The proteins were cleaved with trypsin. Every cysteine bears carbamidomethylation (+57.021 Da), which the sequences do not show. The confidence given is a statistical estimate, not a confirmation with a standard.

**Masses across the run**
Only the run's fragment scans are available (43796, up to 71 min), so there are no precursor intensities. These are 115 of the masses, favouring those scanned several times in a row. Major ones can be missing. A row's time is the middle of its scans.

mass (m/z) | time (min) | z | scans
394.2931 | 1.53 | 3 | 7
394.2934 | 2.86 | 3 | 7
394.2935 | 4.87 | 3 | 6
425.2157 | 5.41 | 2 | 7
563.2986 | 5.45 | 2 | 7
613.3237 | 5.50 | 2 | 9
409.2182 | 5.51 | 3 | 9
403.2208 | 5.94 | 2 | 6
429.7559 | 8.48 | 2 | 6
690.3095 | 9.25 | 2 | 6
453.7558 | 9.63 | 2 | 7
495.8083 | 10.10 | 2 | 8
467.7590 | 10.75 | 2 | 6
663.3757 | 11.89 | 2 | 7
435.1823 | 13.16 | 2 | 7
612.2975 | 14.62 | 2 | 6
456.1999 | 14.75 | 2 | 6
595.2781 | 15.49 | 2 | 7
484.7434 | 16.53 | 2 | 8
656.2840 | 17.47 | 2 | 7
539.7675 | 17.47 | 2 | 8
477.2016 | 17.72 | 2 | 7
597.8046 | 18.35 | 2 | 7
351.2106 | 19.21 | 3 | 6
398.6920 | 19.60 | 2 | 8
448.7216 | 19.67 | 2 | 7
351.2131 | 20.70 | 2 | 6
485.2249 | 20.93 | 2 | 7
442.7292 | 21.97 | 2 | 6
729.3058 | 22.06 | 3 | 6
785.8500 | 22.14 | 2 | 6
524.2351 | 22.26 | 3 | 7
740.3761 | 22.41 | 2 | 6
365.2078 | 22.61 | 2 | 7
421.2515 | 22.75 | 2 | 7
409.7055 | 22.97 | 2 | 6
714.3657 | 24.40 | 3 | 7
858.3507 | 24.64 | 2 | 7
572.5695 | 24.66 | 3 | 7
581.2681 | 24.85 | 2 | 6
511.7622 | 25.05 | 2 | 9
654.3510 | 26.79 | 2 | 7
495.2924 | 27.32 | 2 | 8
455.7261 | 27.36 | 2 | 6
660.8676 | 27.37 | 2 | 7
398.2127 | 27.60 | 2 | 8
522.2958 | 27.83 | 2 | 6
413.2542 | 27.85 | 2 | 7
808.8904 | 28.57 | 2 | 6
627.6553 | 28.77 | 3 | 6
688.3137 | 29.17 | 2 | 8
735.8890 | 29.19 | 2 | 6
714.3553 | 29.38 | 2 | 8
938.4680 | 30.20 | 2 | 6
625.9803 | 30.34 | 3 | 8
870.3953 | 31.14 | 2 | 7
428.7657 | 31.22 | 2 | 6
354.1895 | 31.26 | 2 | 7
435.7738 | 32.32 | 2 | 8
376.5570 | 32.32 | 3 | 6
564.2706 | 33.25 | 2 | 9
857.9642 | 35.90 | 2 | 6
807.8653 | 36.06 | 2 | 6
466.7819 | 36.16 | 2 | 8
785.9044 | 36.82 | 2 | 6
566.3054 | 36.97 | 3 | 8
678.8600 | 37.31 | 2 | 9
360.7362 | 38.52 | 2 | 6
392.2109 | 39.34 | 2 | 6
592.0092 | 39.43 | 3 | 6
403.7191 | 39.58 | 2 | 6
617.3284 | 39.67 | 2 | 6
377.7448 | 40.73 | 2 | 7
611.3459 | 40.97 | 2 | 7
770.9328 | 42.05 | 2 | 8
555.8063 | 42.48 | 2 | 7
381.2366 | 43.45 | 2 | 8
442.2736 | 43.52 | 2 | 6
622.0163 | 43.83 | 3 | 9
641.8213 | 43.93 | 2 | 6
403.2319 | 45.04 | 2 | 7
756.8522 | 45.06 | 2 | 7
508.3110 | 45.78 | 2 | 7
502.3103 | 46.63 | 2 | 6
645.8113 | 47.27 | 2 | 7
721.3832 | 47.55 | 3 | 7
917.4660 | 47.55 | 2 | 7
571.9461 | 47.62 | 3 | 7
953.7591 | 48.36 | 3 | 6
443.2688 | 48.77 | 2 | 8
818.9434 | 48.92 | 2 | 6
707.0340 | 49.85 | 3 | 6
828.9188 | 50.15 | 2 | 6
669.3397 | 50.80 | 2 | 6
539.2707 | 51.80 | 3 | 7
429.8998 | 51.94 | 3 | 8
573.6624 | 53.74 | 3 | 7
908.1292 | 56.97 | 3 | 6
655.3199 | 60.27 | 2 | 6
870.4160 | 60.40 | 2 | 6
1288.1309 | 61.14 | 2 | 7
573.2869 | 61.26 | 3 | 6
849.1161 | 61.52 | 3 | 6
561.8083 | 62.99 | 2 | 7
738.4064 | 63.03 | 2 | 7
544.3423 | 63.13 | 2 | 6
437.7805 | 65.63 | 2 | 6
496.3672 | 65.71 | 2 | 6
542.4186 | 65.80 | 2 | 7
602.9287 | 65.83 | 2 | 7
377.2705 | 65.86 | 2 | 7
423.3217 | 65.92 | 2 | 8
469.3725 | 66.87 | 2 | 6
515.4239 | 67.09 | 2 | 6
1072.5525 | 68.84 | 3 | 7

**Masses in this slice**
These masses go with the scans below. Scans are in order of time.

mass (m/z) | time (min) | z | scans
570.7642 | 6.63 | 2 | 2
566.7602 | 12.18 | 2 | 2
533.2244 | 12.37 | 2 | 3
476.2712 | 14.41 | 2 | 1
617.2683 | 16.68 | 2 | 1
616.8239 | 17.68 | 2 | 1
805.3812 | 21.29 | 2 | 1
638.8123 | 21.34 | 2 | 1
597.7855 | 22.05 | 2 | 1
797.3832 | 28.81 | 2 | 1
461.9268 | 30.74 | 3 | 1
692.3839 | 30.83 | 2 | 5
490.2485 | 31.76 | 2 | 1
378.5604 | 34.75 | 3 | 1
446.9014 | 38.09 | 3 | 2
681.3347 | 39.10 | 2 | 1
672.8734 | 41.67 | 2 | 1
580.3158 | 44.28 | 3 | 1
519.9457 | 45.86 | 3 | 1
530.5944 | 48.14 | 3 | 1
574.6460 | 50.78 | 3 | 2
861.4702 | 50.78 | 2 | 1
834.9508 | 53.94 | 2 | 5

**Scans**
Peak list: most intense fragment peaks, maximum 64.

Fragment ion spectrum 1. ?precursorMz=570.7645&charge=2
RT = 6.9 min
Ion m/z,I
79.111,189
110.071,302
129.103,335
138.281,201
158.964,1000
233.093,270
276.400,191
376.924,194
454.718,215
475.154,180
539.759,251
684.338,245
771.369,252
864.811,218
Matches: {"MTHSVGHSER": "highly likely, 85%"}
Peaks accounted for: 110.071 [Imm-H] | 233.093 [b2] | 454.718 [y8^2] | 684.338 [y6] | 771.369 [y7]

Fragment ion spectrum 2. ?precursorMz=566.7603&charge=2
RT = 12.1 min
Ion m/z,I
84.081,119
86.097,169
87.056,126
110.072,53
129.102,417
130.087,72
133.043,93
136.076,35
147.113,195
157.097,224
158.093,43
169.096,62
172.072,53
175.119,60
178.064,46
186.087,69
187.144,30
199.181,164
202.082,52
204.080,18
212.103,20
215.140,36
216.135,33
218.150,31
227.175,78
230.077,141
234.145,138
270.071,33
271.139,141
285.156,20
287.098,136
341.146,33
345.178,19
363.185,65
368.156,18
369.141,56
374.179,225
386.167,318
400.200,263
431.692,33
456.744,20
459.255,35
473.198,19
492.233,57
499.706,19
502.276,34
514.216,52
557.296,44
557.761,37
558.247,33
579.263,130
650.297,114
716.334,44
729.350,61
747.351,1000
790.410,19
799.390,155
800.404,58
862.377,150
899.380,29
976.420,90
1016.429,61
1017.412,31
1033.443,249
Matches: {"VGNDPASEESK": "almost certain, 99%"}
Peaks accounted for: 84.081 [Imm-K-17] | 87.056 [Imm-N] | 129.102 [a2] | 130.087 [y1-17] | 147.113 [y1] | 157.097 [b2] | 169.096 [internal PA] | 172.072 [internal GN] | 202.082 [internal ND-28] | 216.135 [y2-18] | 230.077 [internal ND] | 234.145 [y2] | 271.139 [b3] | 287.098 [internal GND] | 345.178 [y3-18] | 363.185 [y3] | 368.156 [b4-18] | 369.141 [b4-17] | 374.179 [y7^2] | 386.167 [b4] | 431.692 [y8^2] | 492.233 [y4] | 514.216 [internal PASEE] | 558.247 [p-17^2] | 579.263 [y5] | 650.297 [y6] | 747.351 [y7] | 862.377 [y8] | 899.380 [b9] | 976.420 [y9] | 1033.443 [y10]

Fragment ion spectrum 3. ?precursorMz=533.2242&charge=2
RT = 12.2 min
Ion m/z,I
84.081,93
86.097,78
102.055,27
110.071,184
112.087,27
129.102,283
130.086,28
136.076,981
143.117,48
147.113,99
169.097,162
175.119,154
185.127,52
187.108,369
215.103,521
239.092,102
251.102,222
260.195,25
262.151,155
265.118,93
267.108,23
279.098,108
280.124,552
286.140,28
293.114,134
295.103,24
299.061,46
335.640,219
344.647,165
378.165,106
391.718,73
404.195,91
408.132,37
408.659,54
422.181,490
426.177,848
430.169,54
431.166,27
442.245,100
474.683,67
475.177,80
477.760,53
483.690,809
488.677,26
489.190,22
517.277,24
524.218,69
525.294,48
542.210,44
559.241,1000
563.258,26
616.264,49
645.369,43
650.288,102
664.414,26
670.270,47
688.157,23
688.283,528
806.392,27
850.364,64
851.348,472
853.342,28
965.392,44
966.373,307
Matches: {"VDYEHCSR": "almost certain, 99%"}
Peaks accounted for: 102.055 [Imm-E] | 110.071 [Imm-H] | 112.087 [Imm-R-17] | 136.076 [Imm-Y] | 175.119 [y1] | 187.108 [a2] | 215.103 [b2] | 251.102 [internal DY-28] | 262.151 [y2] | 265.118 [internal YE-28] | 267.108 [internal EH] | 279.098 [internal DY] | 280.124 [y4^2] | 293.114 [internal YE] | 335.640 [y5-18^2] | 344.647 [y5^2] | 378.165 [b3] | 422.181 [y3] | 426.177 [y6^2] | 430.169 [internal YEH] | 474.683 [y7-18^2] | 475.177 [y7-17^2] | 483.690 [y7^2] | 524.218 [p-18^2] | 542.210 [y4-17] | 559.241 [y4] | 670.270 [y5-18] | 688.283 [y5] | 851.348 [y6] | 966.373 [y7]

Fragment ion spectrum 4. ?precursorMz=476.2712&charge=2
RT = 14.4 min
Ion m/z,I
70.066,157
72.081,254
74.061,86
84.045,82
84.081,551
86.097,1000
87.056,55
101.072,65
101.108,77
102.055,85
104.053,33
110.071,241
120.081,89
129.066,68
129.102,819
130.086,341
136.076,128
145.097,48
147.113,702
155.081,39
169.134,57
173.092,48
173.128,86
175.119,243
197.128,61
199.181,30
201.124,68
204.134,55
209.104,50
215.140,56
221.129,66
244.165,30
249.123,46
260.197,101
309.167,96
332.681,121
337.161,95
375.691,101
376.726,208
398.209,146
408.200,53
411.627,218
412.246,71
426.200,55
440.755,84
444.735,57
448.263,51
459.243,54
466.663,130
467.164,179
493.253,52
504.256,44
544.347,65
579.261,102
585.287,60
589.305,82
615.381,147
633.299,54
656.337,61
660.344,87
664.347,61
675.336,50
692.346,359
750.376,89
Matches: {"AGAHAGNLIK": "almost certain, 99%"}
Peaks accounted for: 84.081 [Imm-K-17] | 86.097 [Imm-L/I] | 87.056 [Imm-N] | 101.072 [a2] | 101.108 [Imm-K] | 110.071 [Imm-H] | 129.066 [b2] | 129.102 [y1-18] | 130.086 [y1-17] | 147.113 [y1] | 209.104 [internal AH] | 260.197 [y2] | 309.167 [a4] | 337.161 [b4] | 376.726 [y7^2] | 408.200 [b5] | 412.246 [y8^2] | 440.755 [y9^2] | 544.347 [y5] | 579.261 [b7] | 615.381 [y6] | 692.346 [b8]

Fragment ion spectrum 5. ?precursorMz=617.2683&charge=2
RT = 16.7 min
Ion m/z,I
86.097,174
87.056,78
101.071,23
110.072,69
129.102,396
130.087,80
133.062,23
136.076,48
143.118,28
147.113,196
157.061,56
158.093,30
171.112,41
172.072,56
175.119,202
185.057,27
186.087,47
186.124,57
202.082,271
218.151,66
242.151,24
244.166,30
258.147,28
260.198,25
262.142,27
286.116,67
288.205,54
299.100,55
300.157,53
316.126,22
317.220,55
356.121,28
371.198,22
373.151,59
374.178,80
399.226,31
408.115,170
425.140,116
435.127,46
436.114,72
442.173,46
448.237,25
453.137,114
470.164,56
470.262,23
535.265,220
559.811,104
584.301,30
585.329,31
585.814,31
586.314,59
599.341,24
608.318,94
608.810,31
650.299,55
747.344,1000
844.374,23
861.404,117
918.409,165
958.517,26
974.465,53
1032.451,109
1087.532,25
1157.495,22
Matches: {"SNNGNPDSCLR": "almost certain, 99%"}
Peaks accounted for: 86.097 [Imm-L/I] | 87.056 [Imm-N] | 158.093 [y1-17] | 172.072 [internal NG] | 175.119 [y1] | 185.057 [b2-17] | 202.082 [b2] | 286.116 [internal NNG] | 288.205 [y2] | 299.100 [b3-17] | 316.126 [b3] | 356.121 [b4-17] | 373.151 [b4] | 374.178 [y6^2] | 448.237 [y3] | 470.164 [b5-17] | 535.265 [y4] | 650.299 [y5] | 747.344 [y6] | 844.374 [y7-17] | 861.404 [y7] | 918.409 [y8] | 1032.451 [y9]

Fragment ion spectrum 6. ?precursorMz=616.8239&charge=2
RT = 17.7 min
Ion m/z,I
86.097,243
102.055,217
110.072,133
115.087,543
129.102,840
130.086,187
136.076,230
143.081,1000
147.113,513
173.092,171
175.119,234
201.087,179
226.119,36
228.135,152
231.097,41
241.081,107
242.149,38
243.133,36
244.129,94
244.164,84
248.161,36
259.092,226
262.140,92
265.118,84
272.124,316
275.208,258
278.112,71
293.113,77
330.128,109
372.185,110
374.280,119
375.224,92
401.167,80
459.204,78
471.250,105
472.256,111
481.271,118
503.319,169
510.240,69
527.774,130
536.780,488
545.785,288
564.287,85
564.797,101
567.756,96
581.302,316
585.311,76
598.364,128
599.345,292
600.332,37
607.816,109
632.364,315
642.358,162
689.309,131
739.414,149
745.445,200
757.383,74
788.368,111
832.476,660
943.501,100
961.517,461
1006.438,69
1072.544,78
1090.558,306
Matches: {"AAEESIEEVKK": "almost certain, 99%"}
Peaks accounted for: 86.097 [Imm-L/I] | 102.055 [Imm-E] | 115.087 [a2] | 129.102 [y1-18] | 130.086 [y1-17] | 143.081 [b2] | 147.113 [y1] | 173.092 [internal AE-28] | 201.087 [internal AE] | 231.097 [internal EE-28] | 241.081 [internal EE-18] | 243.133 [internal IE] | 244.129 [a3] | 259.092 [internal EE] | 272.124 [b3] | 275.208 [y2] | 330.128 [internal AEE] | 374.280 [y3] | 401.167 [b4] | 472.256 [y8-18^2] | 503.319 [y4] | 536.780 [y9-18^2] | 545.785 [y9^2] | 581.302 [y10^2] | 607.816 [p-18^2] | 632.364 [y5] | 745.445 [y6] | 832.476 [y7] | 943.501 [y8-18] | 961.517 [y8] | 1072.544 [y9-18] | 1090.558 [y9]

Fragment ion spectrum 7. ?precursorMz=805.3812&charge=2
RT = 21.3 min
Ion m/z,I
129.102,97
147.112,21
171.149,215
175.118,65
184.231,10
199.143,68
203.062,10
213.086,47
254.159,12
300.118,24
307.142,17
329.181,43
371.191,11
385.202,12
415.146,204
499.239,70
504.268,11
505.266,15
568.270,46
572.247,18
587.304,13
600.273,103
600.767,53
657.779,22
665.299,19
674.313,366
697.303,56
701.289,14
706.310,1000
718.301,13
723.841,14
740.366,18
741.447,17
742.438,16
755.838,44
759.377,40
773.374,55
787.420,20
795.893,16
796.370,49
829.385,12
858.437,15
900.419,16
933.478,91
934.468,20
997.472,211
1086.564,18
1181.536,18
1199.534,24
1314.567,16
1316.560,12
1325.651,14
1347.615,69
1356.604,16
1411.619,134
Matches: {"VVPDSDPAKEM(+15.99)YSR": "almost certain, 99%"}
Peaks accounted for: 171.149 [a2] | 175.118 [y1] | 199.143 [b2] | 213.086 [internal PD] | 300.118 [internal PDS] | 329.181 [internal AKE] | 415.146 [internal PDSD] | 499.239 [y8^2] | 568.270 [y10-64^2] | 572.247 [y4] | 600.273 [y10^2] | 657.779 [y11^2] | 674.313 [y12-64^2] | 697.303 [y12-18^2] | 701.289 [y5] | 706.310 [y12^2] | 723.841 [y13-64^2] | 755.838 [y13^2] | 773.374 [p-64^2] | 796.370 [p-18^2] | 829.385 [y6] | 900.419 [y7] | 933.478 [y8-64] | 997.472 [y8] | 1181.536 [y10-18] | 1199.534 [y10] | 1314.567 [y11] | 1347.615 [y12-64] | 1411.619 [y12]

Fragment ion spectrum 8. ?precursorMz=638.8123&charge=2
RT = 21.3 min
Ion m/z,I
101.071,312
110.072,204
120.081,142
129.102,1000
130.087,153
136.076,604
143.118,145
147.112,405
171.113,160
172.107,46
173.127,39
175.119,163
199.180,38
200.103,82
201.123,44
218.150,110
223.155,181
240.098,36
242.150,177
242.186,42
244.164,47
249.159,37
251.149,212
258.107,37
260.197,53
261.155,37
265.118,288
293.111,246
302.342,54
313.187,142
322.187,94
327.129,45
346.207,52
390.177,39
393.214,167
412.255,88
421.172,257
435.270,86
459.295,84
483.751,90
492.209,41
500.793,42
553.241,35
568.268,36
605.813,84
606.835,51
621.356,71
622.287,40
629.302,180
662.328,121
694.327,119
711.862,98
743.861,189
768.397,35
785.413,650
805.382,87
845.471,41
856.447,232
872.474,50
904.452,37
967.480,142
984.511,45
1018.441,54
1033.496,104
Matches: {"YEQAPNDIQAK": "almost certain, 99%"}
Peaks accounted for: 101.071 [Imm-Q] | 129.102 [y1-18] | 130.087 [y1-17] | 136.076 [Imm-Y] | 147.112 [y1] | 172.107 [internal QA-28] | 200.103 [internal QA] | 201.123 [y2-17] | 218.150 [y2] | 240.098 [internal EQ-18] | 242.150 [internal IQ] | 258.107 [internal EQ] | 265.118 [a2] | 293.111 [b2] | 313.187 [internal IQA] | 327.129 [internal PND] | 346.207 [y3] | 393.214 [y7^2] | 421.172 [b3] | 459.295 [y4] | 483.751 [y9-18^2] | 492.209 [b4] | 768.397 [y7-17] | 785.413 [y7] | 856.447 [y8] | 967.480 [y9-17] | 984.511 [y9]

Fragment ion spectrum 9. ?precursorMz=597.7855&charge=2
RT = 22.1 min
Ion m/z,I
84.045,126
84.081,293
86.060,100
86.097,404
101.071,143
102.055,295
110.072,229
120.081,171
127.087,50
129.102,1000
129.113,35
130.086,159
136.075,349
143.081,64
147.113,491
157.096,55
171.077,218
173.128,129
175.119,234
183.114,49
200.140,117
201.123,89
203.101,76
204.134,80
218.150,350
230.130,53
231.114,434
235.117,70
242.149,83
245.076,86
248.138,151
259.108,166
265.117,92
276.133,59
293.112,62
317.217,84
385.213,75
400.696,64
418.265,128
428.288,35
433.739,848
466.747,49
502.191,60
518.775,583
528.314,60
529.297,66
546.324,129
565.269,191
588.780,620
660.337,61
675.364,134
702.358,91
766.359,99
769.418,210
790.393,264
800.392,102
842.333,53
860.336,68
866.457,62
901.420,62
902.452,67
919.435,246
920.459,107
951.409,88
Matches: {"QFEDEQTVAK": "almost certain, 99%"}
Peaks accounted for: 84.045 [Imm-E-18] | 84.081 [Imm-K-17] | 101.071 [a1] | 102.055 [Imm-E] | 120.081 [Imm-F] | 129.102 [y1-18] | 130.086 [y1-17] | 147.113 [y1] | 200.140 [y2-18] | 201.123 [y2-17] | 218.150 [y2] | 248.138 [a2] | 259.108 [b2-17] | 276.133 [b2] | 317.217 [y3] | 418.265 [y4] | 502.191 [b4-18] | 528.314 [y5-18] | 529.297 [y5-17] | 546.324 [y5] | 588.780 [p-18^2] | 675.364 [y6] | 790.393 [y7] | 860.336 [b7-18] | 901.420 [y8-18] | 919.435 [y8]

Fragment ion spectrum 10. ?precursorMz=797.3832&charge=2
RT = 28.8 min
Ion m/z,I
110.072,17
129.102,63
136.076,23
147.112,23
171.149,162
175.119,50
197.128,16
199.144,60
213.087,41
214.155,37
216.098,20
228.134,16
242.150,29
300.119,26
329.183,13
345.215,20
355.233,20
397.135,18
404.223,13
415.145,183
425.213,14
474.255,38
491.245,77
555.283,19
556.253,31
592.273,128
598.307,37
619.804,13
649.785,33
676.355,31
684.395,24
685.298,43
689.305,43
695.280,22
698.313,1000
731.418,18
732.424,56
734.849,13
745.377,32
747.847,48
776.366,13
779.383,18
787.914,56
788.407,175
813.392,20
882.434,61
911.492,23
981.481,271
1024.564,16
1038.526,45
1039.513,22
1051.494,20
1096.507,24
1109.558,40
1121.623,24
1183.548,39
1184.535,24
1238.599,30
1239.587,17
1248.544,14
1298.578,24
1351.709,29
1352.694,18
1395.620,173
Compared with scan 7, the neutral mass is about 16.00 Da lighter. Recurring here: that scan's b2 and y1. Shifted by that mass, divided by the ion's charge: that scan's y4 to 556.253, y5 to 685.298, y6 to 813.392, y8 to 981.481, y8^2 to 491.245.
Matches: {"VVPDSDPAKEMYSR": "almost certain, 99%"}
Peaks accounted for: 136.076 [Imm-Y] | 171.149 [a2] | 175.119 [y1] | 197.128 [internal VP] | 199.144 [b2] | 213.087 [internal PD] | 300.119 [internal PDS] | 329.183 [internal AKE] | 415.145 [internal PDSD] | 425.213 [y3] | 491.245 [y8^2] | 556.253 [y4] | 592.273 [y10^2] | 649.785 [y11^2] | 685.298 [y5] | 689.305 [y12-18^2] | 698.313 [y12^2] | 747.847 [y13^2] | 813.392 [y6] | 981.481 [y8] | 1096.507 [y9] | 1183.548 [y10] | 1298.578 [y11] | 1395.620 [y12]

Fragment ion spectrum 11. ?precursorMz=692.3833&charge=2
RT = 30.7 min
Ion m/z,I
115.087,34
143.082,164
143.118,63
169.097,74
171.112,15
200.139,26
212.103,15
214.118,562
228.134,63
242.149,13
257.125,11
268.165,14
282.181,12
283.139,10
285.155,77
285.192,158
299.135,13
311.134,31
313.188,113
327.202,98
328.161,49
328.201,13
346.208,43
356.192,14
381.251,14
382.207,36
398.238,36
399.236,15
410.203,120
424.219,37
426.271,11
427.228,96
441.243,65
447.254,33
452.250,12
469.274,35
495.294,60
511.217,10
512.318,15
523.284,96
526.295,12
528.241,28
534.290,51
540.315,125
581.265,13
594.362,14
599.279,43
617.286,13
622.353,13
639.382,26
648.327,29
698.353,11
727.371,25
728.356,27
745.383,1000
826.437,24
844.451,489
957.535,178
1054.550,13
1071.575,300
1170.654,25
Matches: {"AAAVNIVPNSTGAAK": "almost certain, 99%"}
Peaks accounted for: 115.087 [a2] | 143.082 [b2] | 143.118 [internal AV-28] | 171.112 [internal AV] | 200.139 [y2-18] | 212.103 [internal PN] | 214.118 [b3] | 228.134 [internal NI] | 242.149 [internal AAV] | 285.155 [internal AVN] | 285.192 [a4] | 299.135 [internal PNS] | 313.188 [b4] | 327.202 [internal VNI] | 346.208 [y4] | 356.192 [internal AAVN] | 398.238 [internal AVNI] | 399.236 [a5] | 410.203 [b5-17] | 426.271 [internal VNIV] | 427.228 [b5] | 447.254 [y5] | 512.318 [a6] | 523.284 [b6-17] | 528.241 [internal PNSTGA] | 534.290 [y6] | 540.315 [b6] | 622.353 [b7-17] | 639.382 [b7] | 648.327 [y7] | 727.371 [y8-18] | 728.356 [y8-17] | 745.383 [y8] | 826.437 [y9-18] | 844.451 [y9] | 957.535 [y10] | 1054.550 [y11-17] | 1071.575 [y11] | 1170.654 [y12]

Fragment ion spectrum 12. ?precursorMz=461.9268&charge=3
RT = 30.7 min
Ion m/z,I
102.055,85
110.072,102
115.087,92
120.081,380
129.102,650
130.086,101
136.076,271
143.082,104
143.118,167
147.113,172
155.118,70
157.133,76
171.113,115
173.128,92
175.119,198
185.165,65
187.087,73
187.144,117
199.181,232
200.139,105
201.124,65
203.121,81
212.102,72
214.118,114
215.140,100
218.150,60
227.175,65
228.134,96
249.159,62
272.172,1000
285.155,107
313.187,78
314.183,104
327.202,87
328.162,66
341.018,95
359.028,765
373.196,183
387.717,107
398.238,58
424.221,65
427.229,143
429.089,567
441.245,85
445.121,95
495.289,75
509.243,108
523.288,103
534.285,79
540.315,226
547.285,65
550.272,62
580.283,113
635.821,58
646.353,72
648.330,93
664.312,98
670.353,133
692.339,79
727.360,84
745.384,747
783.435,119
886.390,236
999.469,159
Same neutral mass as scan 11, at another charge and at about the same time. Recurring here: that scan's b2, b3, b4, b5, b6, y6, y7 and y8.
Matches: {"AAAVNIVPNSTGAAK": "almost certain, 99%"}
Peaks accounted for: 115.087 [a2] | 129.102 [y1-18] | 130.086 [y1-17] | 143.082 [b2] | 147.113 [y1] | 200.139 [y2-18] | 201.124 [y2-17] | 214.118 [b3] | 218.150 [y2] | 285.155 [internal AVN] | 313.187 [b4] | 327.202 [internal VNI] | 373.196 [y8^2] | 398.238 [internal AVNI] | 427.229 [b5] | 523.288 [b6-17] | 534.285 [y6] | 540.315 [b6] | 648.330 [y7] | 745.384 [y8]

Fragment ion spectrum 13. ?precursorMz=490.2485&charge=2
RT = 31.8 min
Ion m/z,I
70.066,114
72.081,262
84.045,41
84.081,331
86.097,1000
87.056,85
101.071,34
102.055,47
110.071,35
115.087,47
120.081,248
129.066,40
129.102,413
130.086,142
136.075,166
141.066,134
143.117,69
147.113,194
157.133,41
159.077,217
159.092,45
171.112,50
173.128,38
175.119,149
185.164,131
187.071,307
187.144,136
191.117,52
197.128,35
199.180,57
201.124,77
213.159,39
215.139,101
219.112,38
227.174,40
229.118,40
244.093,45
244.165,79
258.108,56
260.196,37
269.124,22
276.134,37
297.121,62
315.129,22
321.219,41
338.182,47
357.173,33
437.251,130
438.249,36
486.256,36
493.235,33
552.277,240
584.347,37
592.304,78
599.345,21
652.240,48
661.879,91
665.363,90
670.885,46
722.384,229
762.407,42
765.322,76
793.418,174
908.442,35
Matches: {"ADAGLDVYR": "highly likely, 90%"}
Peaks accounted for: 72.081 [Imm-V] | 86.097 [Imm-L/I] | 101.071 [internal AG-28] | 129.066 [internal AG] | 136.075 [Imm-Y] | 143.117 [internal GL-28] | 159.077 [a2] | 171.112 [internal GL] | 175.119 [y1] | 187.071 [b2] | 201.124 [internal LD-28] | 229.118 [internal LD] | 244.093 [internal DAG] | 258.108 [b3] | 297.121 [b4-18] | 315.129 [b4] | 338.182 [y2] | 437.251 [y3] | 552.277 [y4] | 665.363 [y5] | 722.384 [y6] | 793.418 [y7] | 908.442 [y8]

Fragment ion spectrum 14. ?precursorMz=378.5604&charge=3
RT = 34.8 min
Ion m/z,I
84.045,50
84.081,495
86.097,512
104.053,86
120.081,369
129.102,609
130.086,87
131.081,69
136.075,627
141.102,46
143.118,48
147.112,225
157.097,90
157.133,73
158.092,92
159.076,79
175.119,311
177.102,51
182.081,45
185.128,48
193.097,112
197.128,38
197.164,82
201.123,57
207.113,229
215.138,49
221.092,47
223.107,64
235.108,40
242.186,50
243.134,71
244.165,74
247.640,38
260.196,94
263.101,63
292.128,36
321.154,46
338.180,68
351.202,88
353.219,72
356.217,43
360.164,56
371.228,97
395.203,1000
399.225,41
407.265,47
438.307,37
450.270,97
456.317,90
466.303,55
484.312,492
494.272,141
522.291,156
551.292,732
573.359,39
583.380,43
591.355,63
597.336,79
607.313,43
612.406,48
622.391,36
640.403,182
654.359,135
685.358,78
Matches: {"KLQ(+0.98)LVGVGYR": "almost certain, 99%"}
Peaks accounted for: 84.081 [Imm-K-17] | 86.097 [Imm-L/I] | 129.102 [internal VG-28] | 136.075 [Imm-Y] | 157.097 [internal VG] | 158.092 [y1-17] | 175.119 [y1] | 193.097 [internal GY-28] | 215.138 [internal LQ(+0.98)-28] | 221.092 [internal GY] | 242.186 [b2] | 243.134 [internal LQ(+0.98)] | 247.640 [y4^2] | 321.154 [y2-17] | 338.180 [y2] | 353.219 [b3-18] | 356.217 [internal LQ(+0.98)L] | 371.228 [b3] | 395.203 [y3] | 399.225 [internal Q(+0.98)LVG] | 456.317 [a4] | 466.303 [b4-18] | 484.312 [b4] | 494.272 [y4] | 551.292 [y5] | 583.380 [b5] | 612.406 [a6] | 622.391 [b6-18] | 640.403 [b6]

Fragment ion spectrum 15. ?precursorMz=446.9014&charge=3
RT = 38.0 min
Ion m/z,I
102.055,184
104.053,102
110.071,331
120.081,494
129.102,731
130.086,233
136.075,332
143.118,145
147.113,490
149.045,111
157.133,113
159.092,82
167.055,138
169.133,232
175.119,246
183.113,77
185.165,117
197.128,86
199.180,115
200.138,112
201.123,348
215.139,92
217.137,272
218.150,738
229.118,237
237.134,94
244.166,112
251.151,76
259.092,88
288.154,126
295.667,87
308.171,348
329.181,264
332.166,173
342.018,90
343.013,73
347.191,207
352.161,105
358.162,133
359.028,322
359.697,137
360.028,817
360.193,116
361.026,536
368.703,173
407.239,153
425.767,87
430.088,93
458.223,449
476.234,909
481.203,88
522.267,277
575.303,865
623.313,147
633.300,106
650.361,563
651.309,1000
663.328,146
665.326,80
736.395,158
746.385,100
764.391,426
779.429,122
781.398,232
Matches: {"GIHVDELVEEAK": "almost certain, 99%"}
Peaks accounted for: 102.055 [Imm-E] | 110.071 [Imm-H] | 129.102 [y1-18] | 130.086 [y1-17] | 143.118 [a2] | 147.113 [y1] | 200.138 [y2-18] | 201.123 [y2-17] | 218.150 [y2] | 229.118 [internal VE] | 237.134 [internal HV] | 251.151 [internal IH] | 259.092 [internal EE] | 288.154 [y5^2] | 308.171 [b3] | 329.181 [y3-18] | 347.191 [y3] | 352.161 [internal HVD] | 358.162 [internal DEL] | 407.239 [b4] | 458.223 [y4-18] | 476.234 [y4] | 481.203 [internal HVDE] | 522.267 [b5] | 575.303 [y5] | 623.313 [a6] | 633.300 [b6-18] | 651.309 [b6] | 736.395 [a7] | 746.385 [b7-18] | 764.391 [b7]

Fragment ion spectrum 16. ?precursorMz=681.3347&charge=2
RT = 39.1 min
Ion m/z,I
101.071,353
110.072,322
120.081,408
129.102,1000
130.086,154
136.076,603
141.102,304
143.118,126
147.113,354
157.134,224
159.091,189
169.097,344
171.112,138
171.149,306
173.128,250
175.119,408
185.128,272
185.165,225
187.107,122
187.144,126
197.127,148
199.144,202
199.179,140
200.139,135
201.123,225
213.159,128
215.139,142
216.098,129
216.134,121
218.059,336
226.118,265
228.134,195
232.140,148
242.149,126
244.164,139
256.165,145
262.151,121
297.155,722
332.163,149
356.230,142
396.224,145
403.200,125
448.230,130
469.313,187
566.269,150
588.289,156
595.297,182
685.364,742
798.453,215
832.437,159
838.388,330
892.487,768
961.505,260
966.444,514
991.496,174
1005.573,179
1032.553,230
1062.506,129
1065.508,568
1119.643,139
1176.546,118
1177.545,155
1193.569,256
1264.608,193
Matches: {"PAQVQNEFWSR": "almost certain, 99%"}
Peaks accounted for: 101.071 [Imm-Q] | 120.081 [Imm-F] | 141.102 [a2] | 159.091 [Imm-W] | 169.097 [b2] | 175.119 [y1] | 262.151 [y2] | 297.155 [b3] | 396.224 [b4] | 448.230 [y3] | 588.289 [y9-18^2] | 595.297 [y4] | 838.388 [y6] | 966.444 [y7] | 1065.508 [y8] | 1176.546 [y9-17] | 1177.545 [y9-17+i] | 1193.569 [y9] | 1264.608 [y10]

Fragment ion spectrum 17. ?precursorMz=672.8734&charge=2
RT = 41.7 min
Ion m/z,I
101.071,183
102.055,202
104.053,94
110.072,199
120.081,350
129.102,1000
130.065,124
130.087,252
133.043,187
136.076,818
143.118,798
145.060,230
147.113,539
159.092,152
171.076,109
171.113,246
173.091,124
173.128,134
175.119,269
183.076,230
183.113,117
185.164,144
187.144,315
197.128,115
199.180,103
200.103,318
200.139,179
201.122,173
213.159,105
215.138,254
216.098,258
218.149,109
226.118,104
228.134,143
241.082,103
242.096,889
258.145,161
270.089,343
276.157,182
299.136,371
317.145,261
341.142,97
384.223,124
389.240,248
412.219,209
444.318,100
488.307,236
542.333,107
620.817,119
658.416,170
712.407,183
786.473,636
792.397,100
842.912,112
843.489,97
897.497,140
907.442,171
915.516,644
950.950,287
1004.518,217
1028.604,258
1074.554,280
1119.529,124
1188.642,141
Matches: {"SGATLEGAGIVIEK": "almost certain, 99%"}
Peaks accounted for: 102.055 [Imm-E] | 129.102 [y1-18] | 130.087 [y1-17] | 145.060 [b2] | 147.113 [y1] | 216.098 [b3] | 258.145 [y2-18] | 276.157 [y2] | 299.136 [b4-18] | 317.145 [b4] | 389.240 [y3] | 412.219 [b5-18] | 488.307 [y4] | 658.416 [y6] | 786.473 [y8] | 897.497 [y9-18] | 915.516 [y9] | 1028.604 [y10]

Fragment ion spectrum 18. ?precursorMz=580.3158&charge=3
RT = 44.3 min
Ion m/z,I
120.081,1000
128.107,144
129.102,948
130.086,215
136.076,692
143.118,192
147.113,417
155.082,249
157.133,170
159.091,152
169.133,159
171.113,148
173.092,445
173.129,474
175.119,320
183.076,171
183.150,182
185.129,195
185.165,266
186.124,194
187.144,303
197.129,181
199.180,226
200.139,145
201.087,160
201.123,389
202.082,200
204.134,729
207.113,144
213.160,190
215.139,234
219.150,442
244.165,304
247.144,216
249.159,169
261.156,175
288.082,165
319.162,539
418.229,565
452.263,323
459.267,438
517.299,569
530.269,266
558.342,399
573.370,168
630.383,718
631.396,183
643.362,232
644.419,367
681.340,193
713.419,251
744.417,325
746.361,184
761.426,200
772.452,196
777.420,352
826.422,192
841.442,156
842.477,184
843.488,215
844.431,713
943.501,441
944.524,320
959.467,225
Matches: {"EAPLHISNVM(+15.99)LVVDGK selected as M+1": "almost certain, 99%"}
Peaks accounted for: 129.102 [y1-18] | 130.086 [y1-17] | 147.113 [y1] | 173.092 [a2] | 183.076 [b2-18] | 186.124 [y2-18] | 201.087 [b2] | 204.134 [y2] | 319.162 [y3] | 418.229 [y4] | 459.267 [internal VM(+15.99)LV] | 517.299 [y5] | 530.269 [b5-18] | 630.383 [y6] | 643.362 [b6-18] | 713.419 [y7-64] | 777.420 [y7] | 844.431 [b8-18] | 943.501 [b9-18]

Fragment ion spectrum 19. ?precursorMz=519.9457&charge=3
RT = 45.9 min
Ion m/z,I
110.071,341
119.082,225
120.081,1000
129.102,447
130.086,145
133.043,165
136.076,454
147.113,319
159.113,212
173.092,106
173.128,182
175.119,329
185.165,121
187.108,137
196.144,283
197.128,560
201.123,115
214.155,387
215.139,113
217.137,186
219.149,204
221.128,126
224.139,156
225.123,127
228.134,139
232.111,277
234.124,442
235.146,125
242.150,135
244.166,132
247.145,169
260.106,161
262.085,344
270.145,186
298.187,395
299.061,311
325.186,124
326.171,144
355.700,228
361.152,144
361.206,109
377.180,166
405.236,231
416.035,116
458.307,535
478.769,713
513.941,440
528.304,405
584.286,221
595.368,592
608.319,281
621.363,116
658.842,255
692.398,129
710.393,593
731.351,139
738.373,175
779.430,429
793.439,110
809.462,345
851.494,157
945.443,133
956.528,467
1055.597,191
Matches: {"QLTCVFVDHGLLR": "almost certain, 99%"}
Peaks accounted for: 110.071 [Imm-H] | 120.081 [Imm-F] | 133.043 [Imm-C(cam)] | 175.119 [y1] | 197.128 [internal LT-18] | 214.155 [a2] | 215.139 [internal LT] | 219.149 [internal VF-28] | 224.139 [b2-18] | 225.123 [b2-17] | 232.111 [internal CV-28] | 242.150 [b2] | 247.145 [internal VF] | 260.106 [internal CV] | 262.085 [internal TC] | 298.187 [y5^2] | 325.186 [b3-18] | 326.171 [b3-17] | 355.700 [y6^2] | 361.152 [internal TCV] | 405.236 [y7^2] | 458.307 [y4] | 478.769 [y8^2] | 513.941 [p-18^3] | 528.304 [y9^2] | 584.286 [b5-18] | 595.368 [y5] | 608.319 [y10^2] | 658.842 [y11^2] | 710.393 [y6] | 731.351 [b6-18] | 809.462 [y7] | 945.443 [b8-18] | 956.528 [y8] | 1055.597 [y9]
Likely interfering peptide: NFSAFIVDK/2 at m/z 520.77, with 147.113 [y1] | 361.206 [y3] | 621.363 [y5] | 692.398 [y6] | 779.430 [y7]

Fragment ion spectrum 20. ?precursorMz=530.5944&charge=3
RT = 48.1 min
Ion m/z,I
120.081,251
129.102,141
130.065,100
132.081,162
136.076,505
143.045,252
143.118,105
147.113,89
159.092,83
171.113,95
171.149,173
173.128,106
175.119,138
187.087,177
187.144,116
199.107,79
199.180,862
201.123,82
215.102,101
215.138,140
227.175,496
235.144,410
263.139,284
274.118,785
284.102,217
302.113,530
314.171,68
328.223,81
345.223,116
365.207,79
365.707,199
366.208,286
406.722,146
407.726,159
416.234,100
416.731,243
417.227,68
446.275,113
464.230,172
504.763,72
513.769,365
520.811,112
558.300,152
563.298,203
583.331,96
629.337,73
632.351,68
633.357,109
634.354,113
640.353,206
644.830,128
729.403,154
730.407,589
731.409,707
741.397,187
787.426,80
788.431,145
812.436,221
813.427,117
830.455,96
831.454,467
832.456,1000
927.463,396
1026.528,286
Matches: not identified

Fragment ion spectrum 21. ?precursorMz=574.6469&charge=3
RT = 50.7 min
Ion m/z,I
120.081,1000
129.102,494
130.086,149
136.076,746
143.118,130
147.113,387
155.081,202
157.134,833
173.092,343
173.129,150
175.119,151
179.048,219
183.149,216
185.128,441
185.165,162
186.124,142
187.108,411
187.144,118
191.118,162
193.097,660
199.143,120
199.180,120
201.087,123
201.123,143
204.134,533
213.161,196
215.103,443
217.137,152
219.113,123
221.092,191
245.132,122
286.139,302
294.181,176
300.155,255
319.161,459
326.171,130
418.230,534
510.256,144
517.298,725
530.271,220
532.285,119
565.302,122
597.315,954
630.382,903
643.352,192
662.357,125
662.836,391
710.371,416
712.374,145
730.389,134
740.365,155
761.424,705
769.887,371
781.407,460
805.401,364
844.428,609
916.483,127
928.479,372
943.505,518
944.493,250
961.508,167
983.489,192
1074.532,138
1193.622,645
Matches: {"EAPLHISNVMLVVDGK": "almost certain, 99%"}
Peaks accounted for: 129.102 [y1-18] | 130.086 [y1-17] | 147.113 [y1] | 173.092 [a2] | 186.124 [y2-18] | 187.108 [y2-17] | 201.087 [b2] | 204.134 [y2] | 319.161 [y3] | 418.230 [y4] | 517.298 [y5] | 530.271 [b5-18] | 630.382 [y6] | 643.352 [b6-18] | 730.389 [b7-18] | 761.424 [y7] | 844.428 [b8-18] | 943.505 [b9-18] | 944.493 [b9-17] | 961.508 [b9] | 1074.532 [b10-18]

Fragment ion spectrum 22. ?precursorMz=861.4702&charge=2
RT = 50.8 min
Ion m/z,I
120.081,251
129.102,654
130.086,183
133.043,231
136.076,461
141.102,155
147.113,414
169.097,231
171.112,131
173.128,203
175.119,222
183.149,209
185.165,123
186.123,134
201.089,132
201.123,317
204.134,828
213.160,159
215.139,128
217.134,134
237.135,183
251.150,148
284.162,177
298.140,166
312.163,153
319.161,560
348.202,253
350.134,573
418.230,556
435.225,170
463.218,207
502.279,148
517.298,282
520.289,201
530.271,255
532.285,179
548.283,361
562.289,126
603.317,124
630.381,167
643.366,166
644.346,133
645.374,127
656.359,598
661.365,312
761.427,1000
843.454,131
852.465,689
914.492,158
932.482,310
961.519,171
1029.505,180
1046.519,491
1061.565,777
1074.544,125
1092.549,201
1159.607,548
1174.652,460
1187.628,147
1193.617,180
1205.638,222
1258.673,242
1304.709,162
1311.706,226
Same neutral mass as scan 21, in a different charge state and at about the same time. Shared peaks include that scan's b9, y1, y2, y3, y4, y5, y6 and y7.
Matches: {"EAPLHISNVMLVVDGK": "almost certain, 99%"}
Peaks accounted for: 129.102 [y1-18] | 130.086 [y1-17] | 141.102 [internal AP-28] | 147.113 [y1] | 169.097 [internal AP] | 173.128 [internal IS-28] | 185.165 [internal LV-28] | 186.123 [y2-18] | 201.089 [b2] | 201.123 [internal IS] | 204.134 [y2] | 213.160 [internal LV] | 251.150 [internal LH] | 298.140 [b3] | 319.161 [y3] | 348.202 [internal PLH] | 418.230 [y4] | 517.298 [y5] | 520.289 [a5] | 530.271 [b5-18] | 548.283 [b5] | 603.317 [b11^2] | 630.381 [y6] | 644.346 [b12-17^2] | 656.359 [y12^2] | 661.365 [b6] | 761.427 [y7] | 843.454 [y8-17] | 852.465 [p-18^2] | 961.519 [b9] | 1061.565 [y10] | 1074.544 [b10-18] | 1092.549 [b10] | 1174.652 [y11] | 1187.628 [b11-18] | 1205.638 [b11] | 1304.709 [b12] | 1311.706 [y12]

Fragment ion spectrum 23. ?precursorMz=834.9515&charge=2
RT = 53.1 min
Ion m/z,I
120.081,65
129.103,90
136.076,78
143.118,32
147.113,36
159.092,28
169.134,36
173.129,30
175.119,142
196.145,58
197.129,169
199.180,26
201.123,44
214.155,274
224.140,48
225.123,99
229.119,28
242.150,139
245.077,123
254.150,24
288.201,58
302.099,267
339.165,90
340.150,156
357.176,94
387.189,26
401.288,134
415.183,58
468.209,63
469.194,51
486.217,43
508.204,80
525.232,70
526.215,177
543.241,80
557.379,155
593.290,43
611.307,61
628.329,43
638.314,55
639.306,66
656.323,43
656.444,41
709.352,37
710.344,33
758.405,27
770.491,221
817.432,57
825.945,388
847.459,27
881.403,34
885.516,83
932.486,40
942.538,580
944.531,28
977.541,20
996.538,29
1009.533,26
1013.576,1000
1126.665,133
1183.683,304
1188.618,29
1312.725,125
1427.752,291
Matches: {"QLDEGIAGDNVGVLLR": "almost certain, 99%"}
Peaks accounted for: 175.119 [y1] | 201.123 [internal LD-28] | 214.155 [a2] | 224.140 [b2-18] | 225.123 [b2-17] | 229.119 [internal LD] | 242.150 [b2] | 245.077 [internal DE] | 288.201 [y2] | 302.099 [internal DEG] | 339.165 [b3-18] | 340.150 [b3-17] | 357.176 [b3] | 401.288 [y3] | 415.183 [internal LDEG] | 468.209 [b4-18] | 469.194 [b4-17] | 486.217 [b4] | 525.232 [b5-18] | 526.215 [b5-17] | 543.241 [b5] | 557.379 [y5] | 628.329 [a6] | 638.314 [b6-18] | 639.306 [b6-17] | 656.323 [b6] | 656.444 [y6] | 709.352 [b7-18] | 710.344 [b7-17] | 770.491 [y7] | 825.945 [p-18^2] | 881.403 [b9-18] | 885.516 [y8] | 942.538 [y9] | 1013.576 [y10] | 1126.665 [y11] | 1183.683 [y12] | 1312.725 [y13] | 1427.752 [y14]

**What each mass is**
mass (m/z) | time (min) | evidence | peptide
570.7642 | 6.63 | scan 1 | MTHSVGHSER
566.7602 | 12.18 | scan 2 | VGNDPASEESK
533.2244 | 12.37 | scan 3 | VDYEHCSR
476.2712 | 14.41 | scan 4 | AGAHAGNLIK
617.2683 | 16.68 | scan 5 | SNNGNPDSCLR
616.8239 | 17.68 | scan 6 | AAEESIEEVKK
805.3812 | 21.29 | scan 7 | VVPDSDPAKEM(+15.99)YSR
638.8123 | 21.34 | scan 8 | YEQAPNDIQAK
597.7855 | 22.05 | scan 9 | QFEDEQTVAK
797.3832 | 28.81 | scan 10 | VVPDSDPAKEMYSR
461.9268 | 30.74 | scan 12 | AAAVNIVPNSTGAAK
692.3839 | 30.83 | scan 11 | AAAVNIVPNSTGAAK
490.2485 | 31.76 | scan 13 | ADAGLDVYR
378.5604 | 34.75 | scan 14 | KLQ(+0.98)LVGVGYR
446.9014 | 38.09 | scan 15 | GIHVDELVEEAK
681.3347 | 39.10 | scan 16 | PAQVQNEFWSR
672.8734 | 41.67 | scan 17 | SGATLEGAGIVIEK
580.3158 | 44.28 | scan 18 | EAPLHISNVM(+15.99)LVVDGK selected as M+1
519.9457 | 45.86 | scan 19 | QLTCVFVDHGLLR
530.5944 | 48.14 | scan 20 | unlabelled
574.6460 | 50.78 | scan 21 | EAPLHISNVMLVVDGK
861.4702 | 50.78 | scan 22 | EAPLHISNVMLVVDGK
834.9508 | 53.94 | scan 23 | QLDEGIAGDNVGVLLR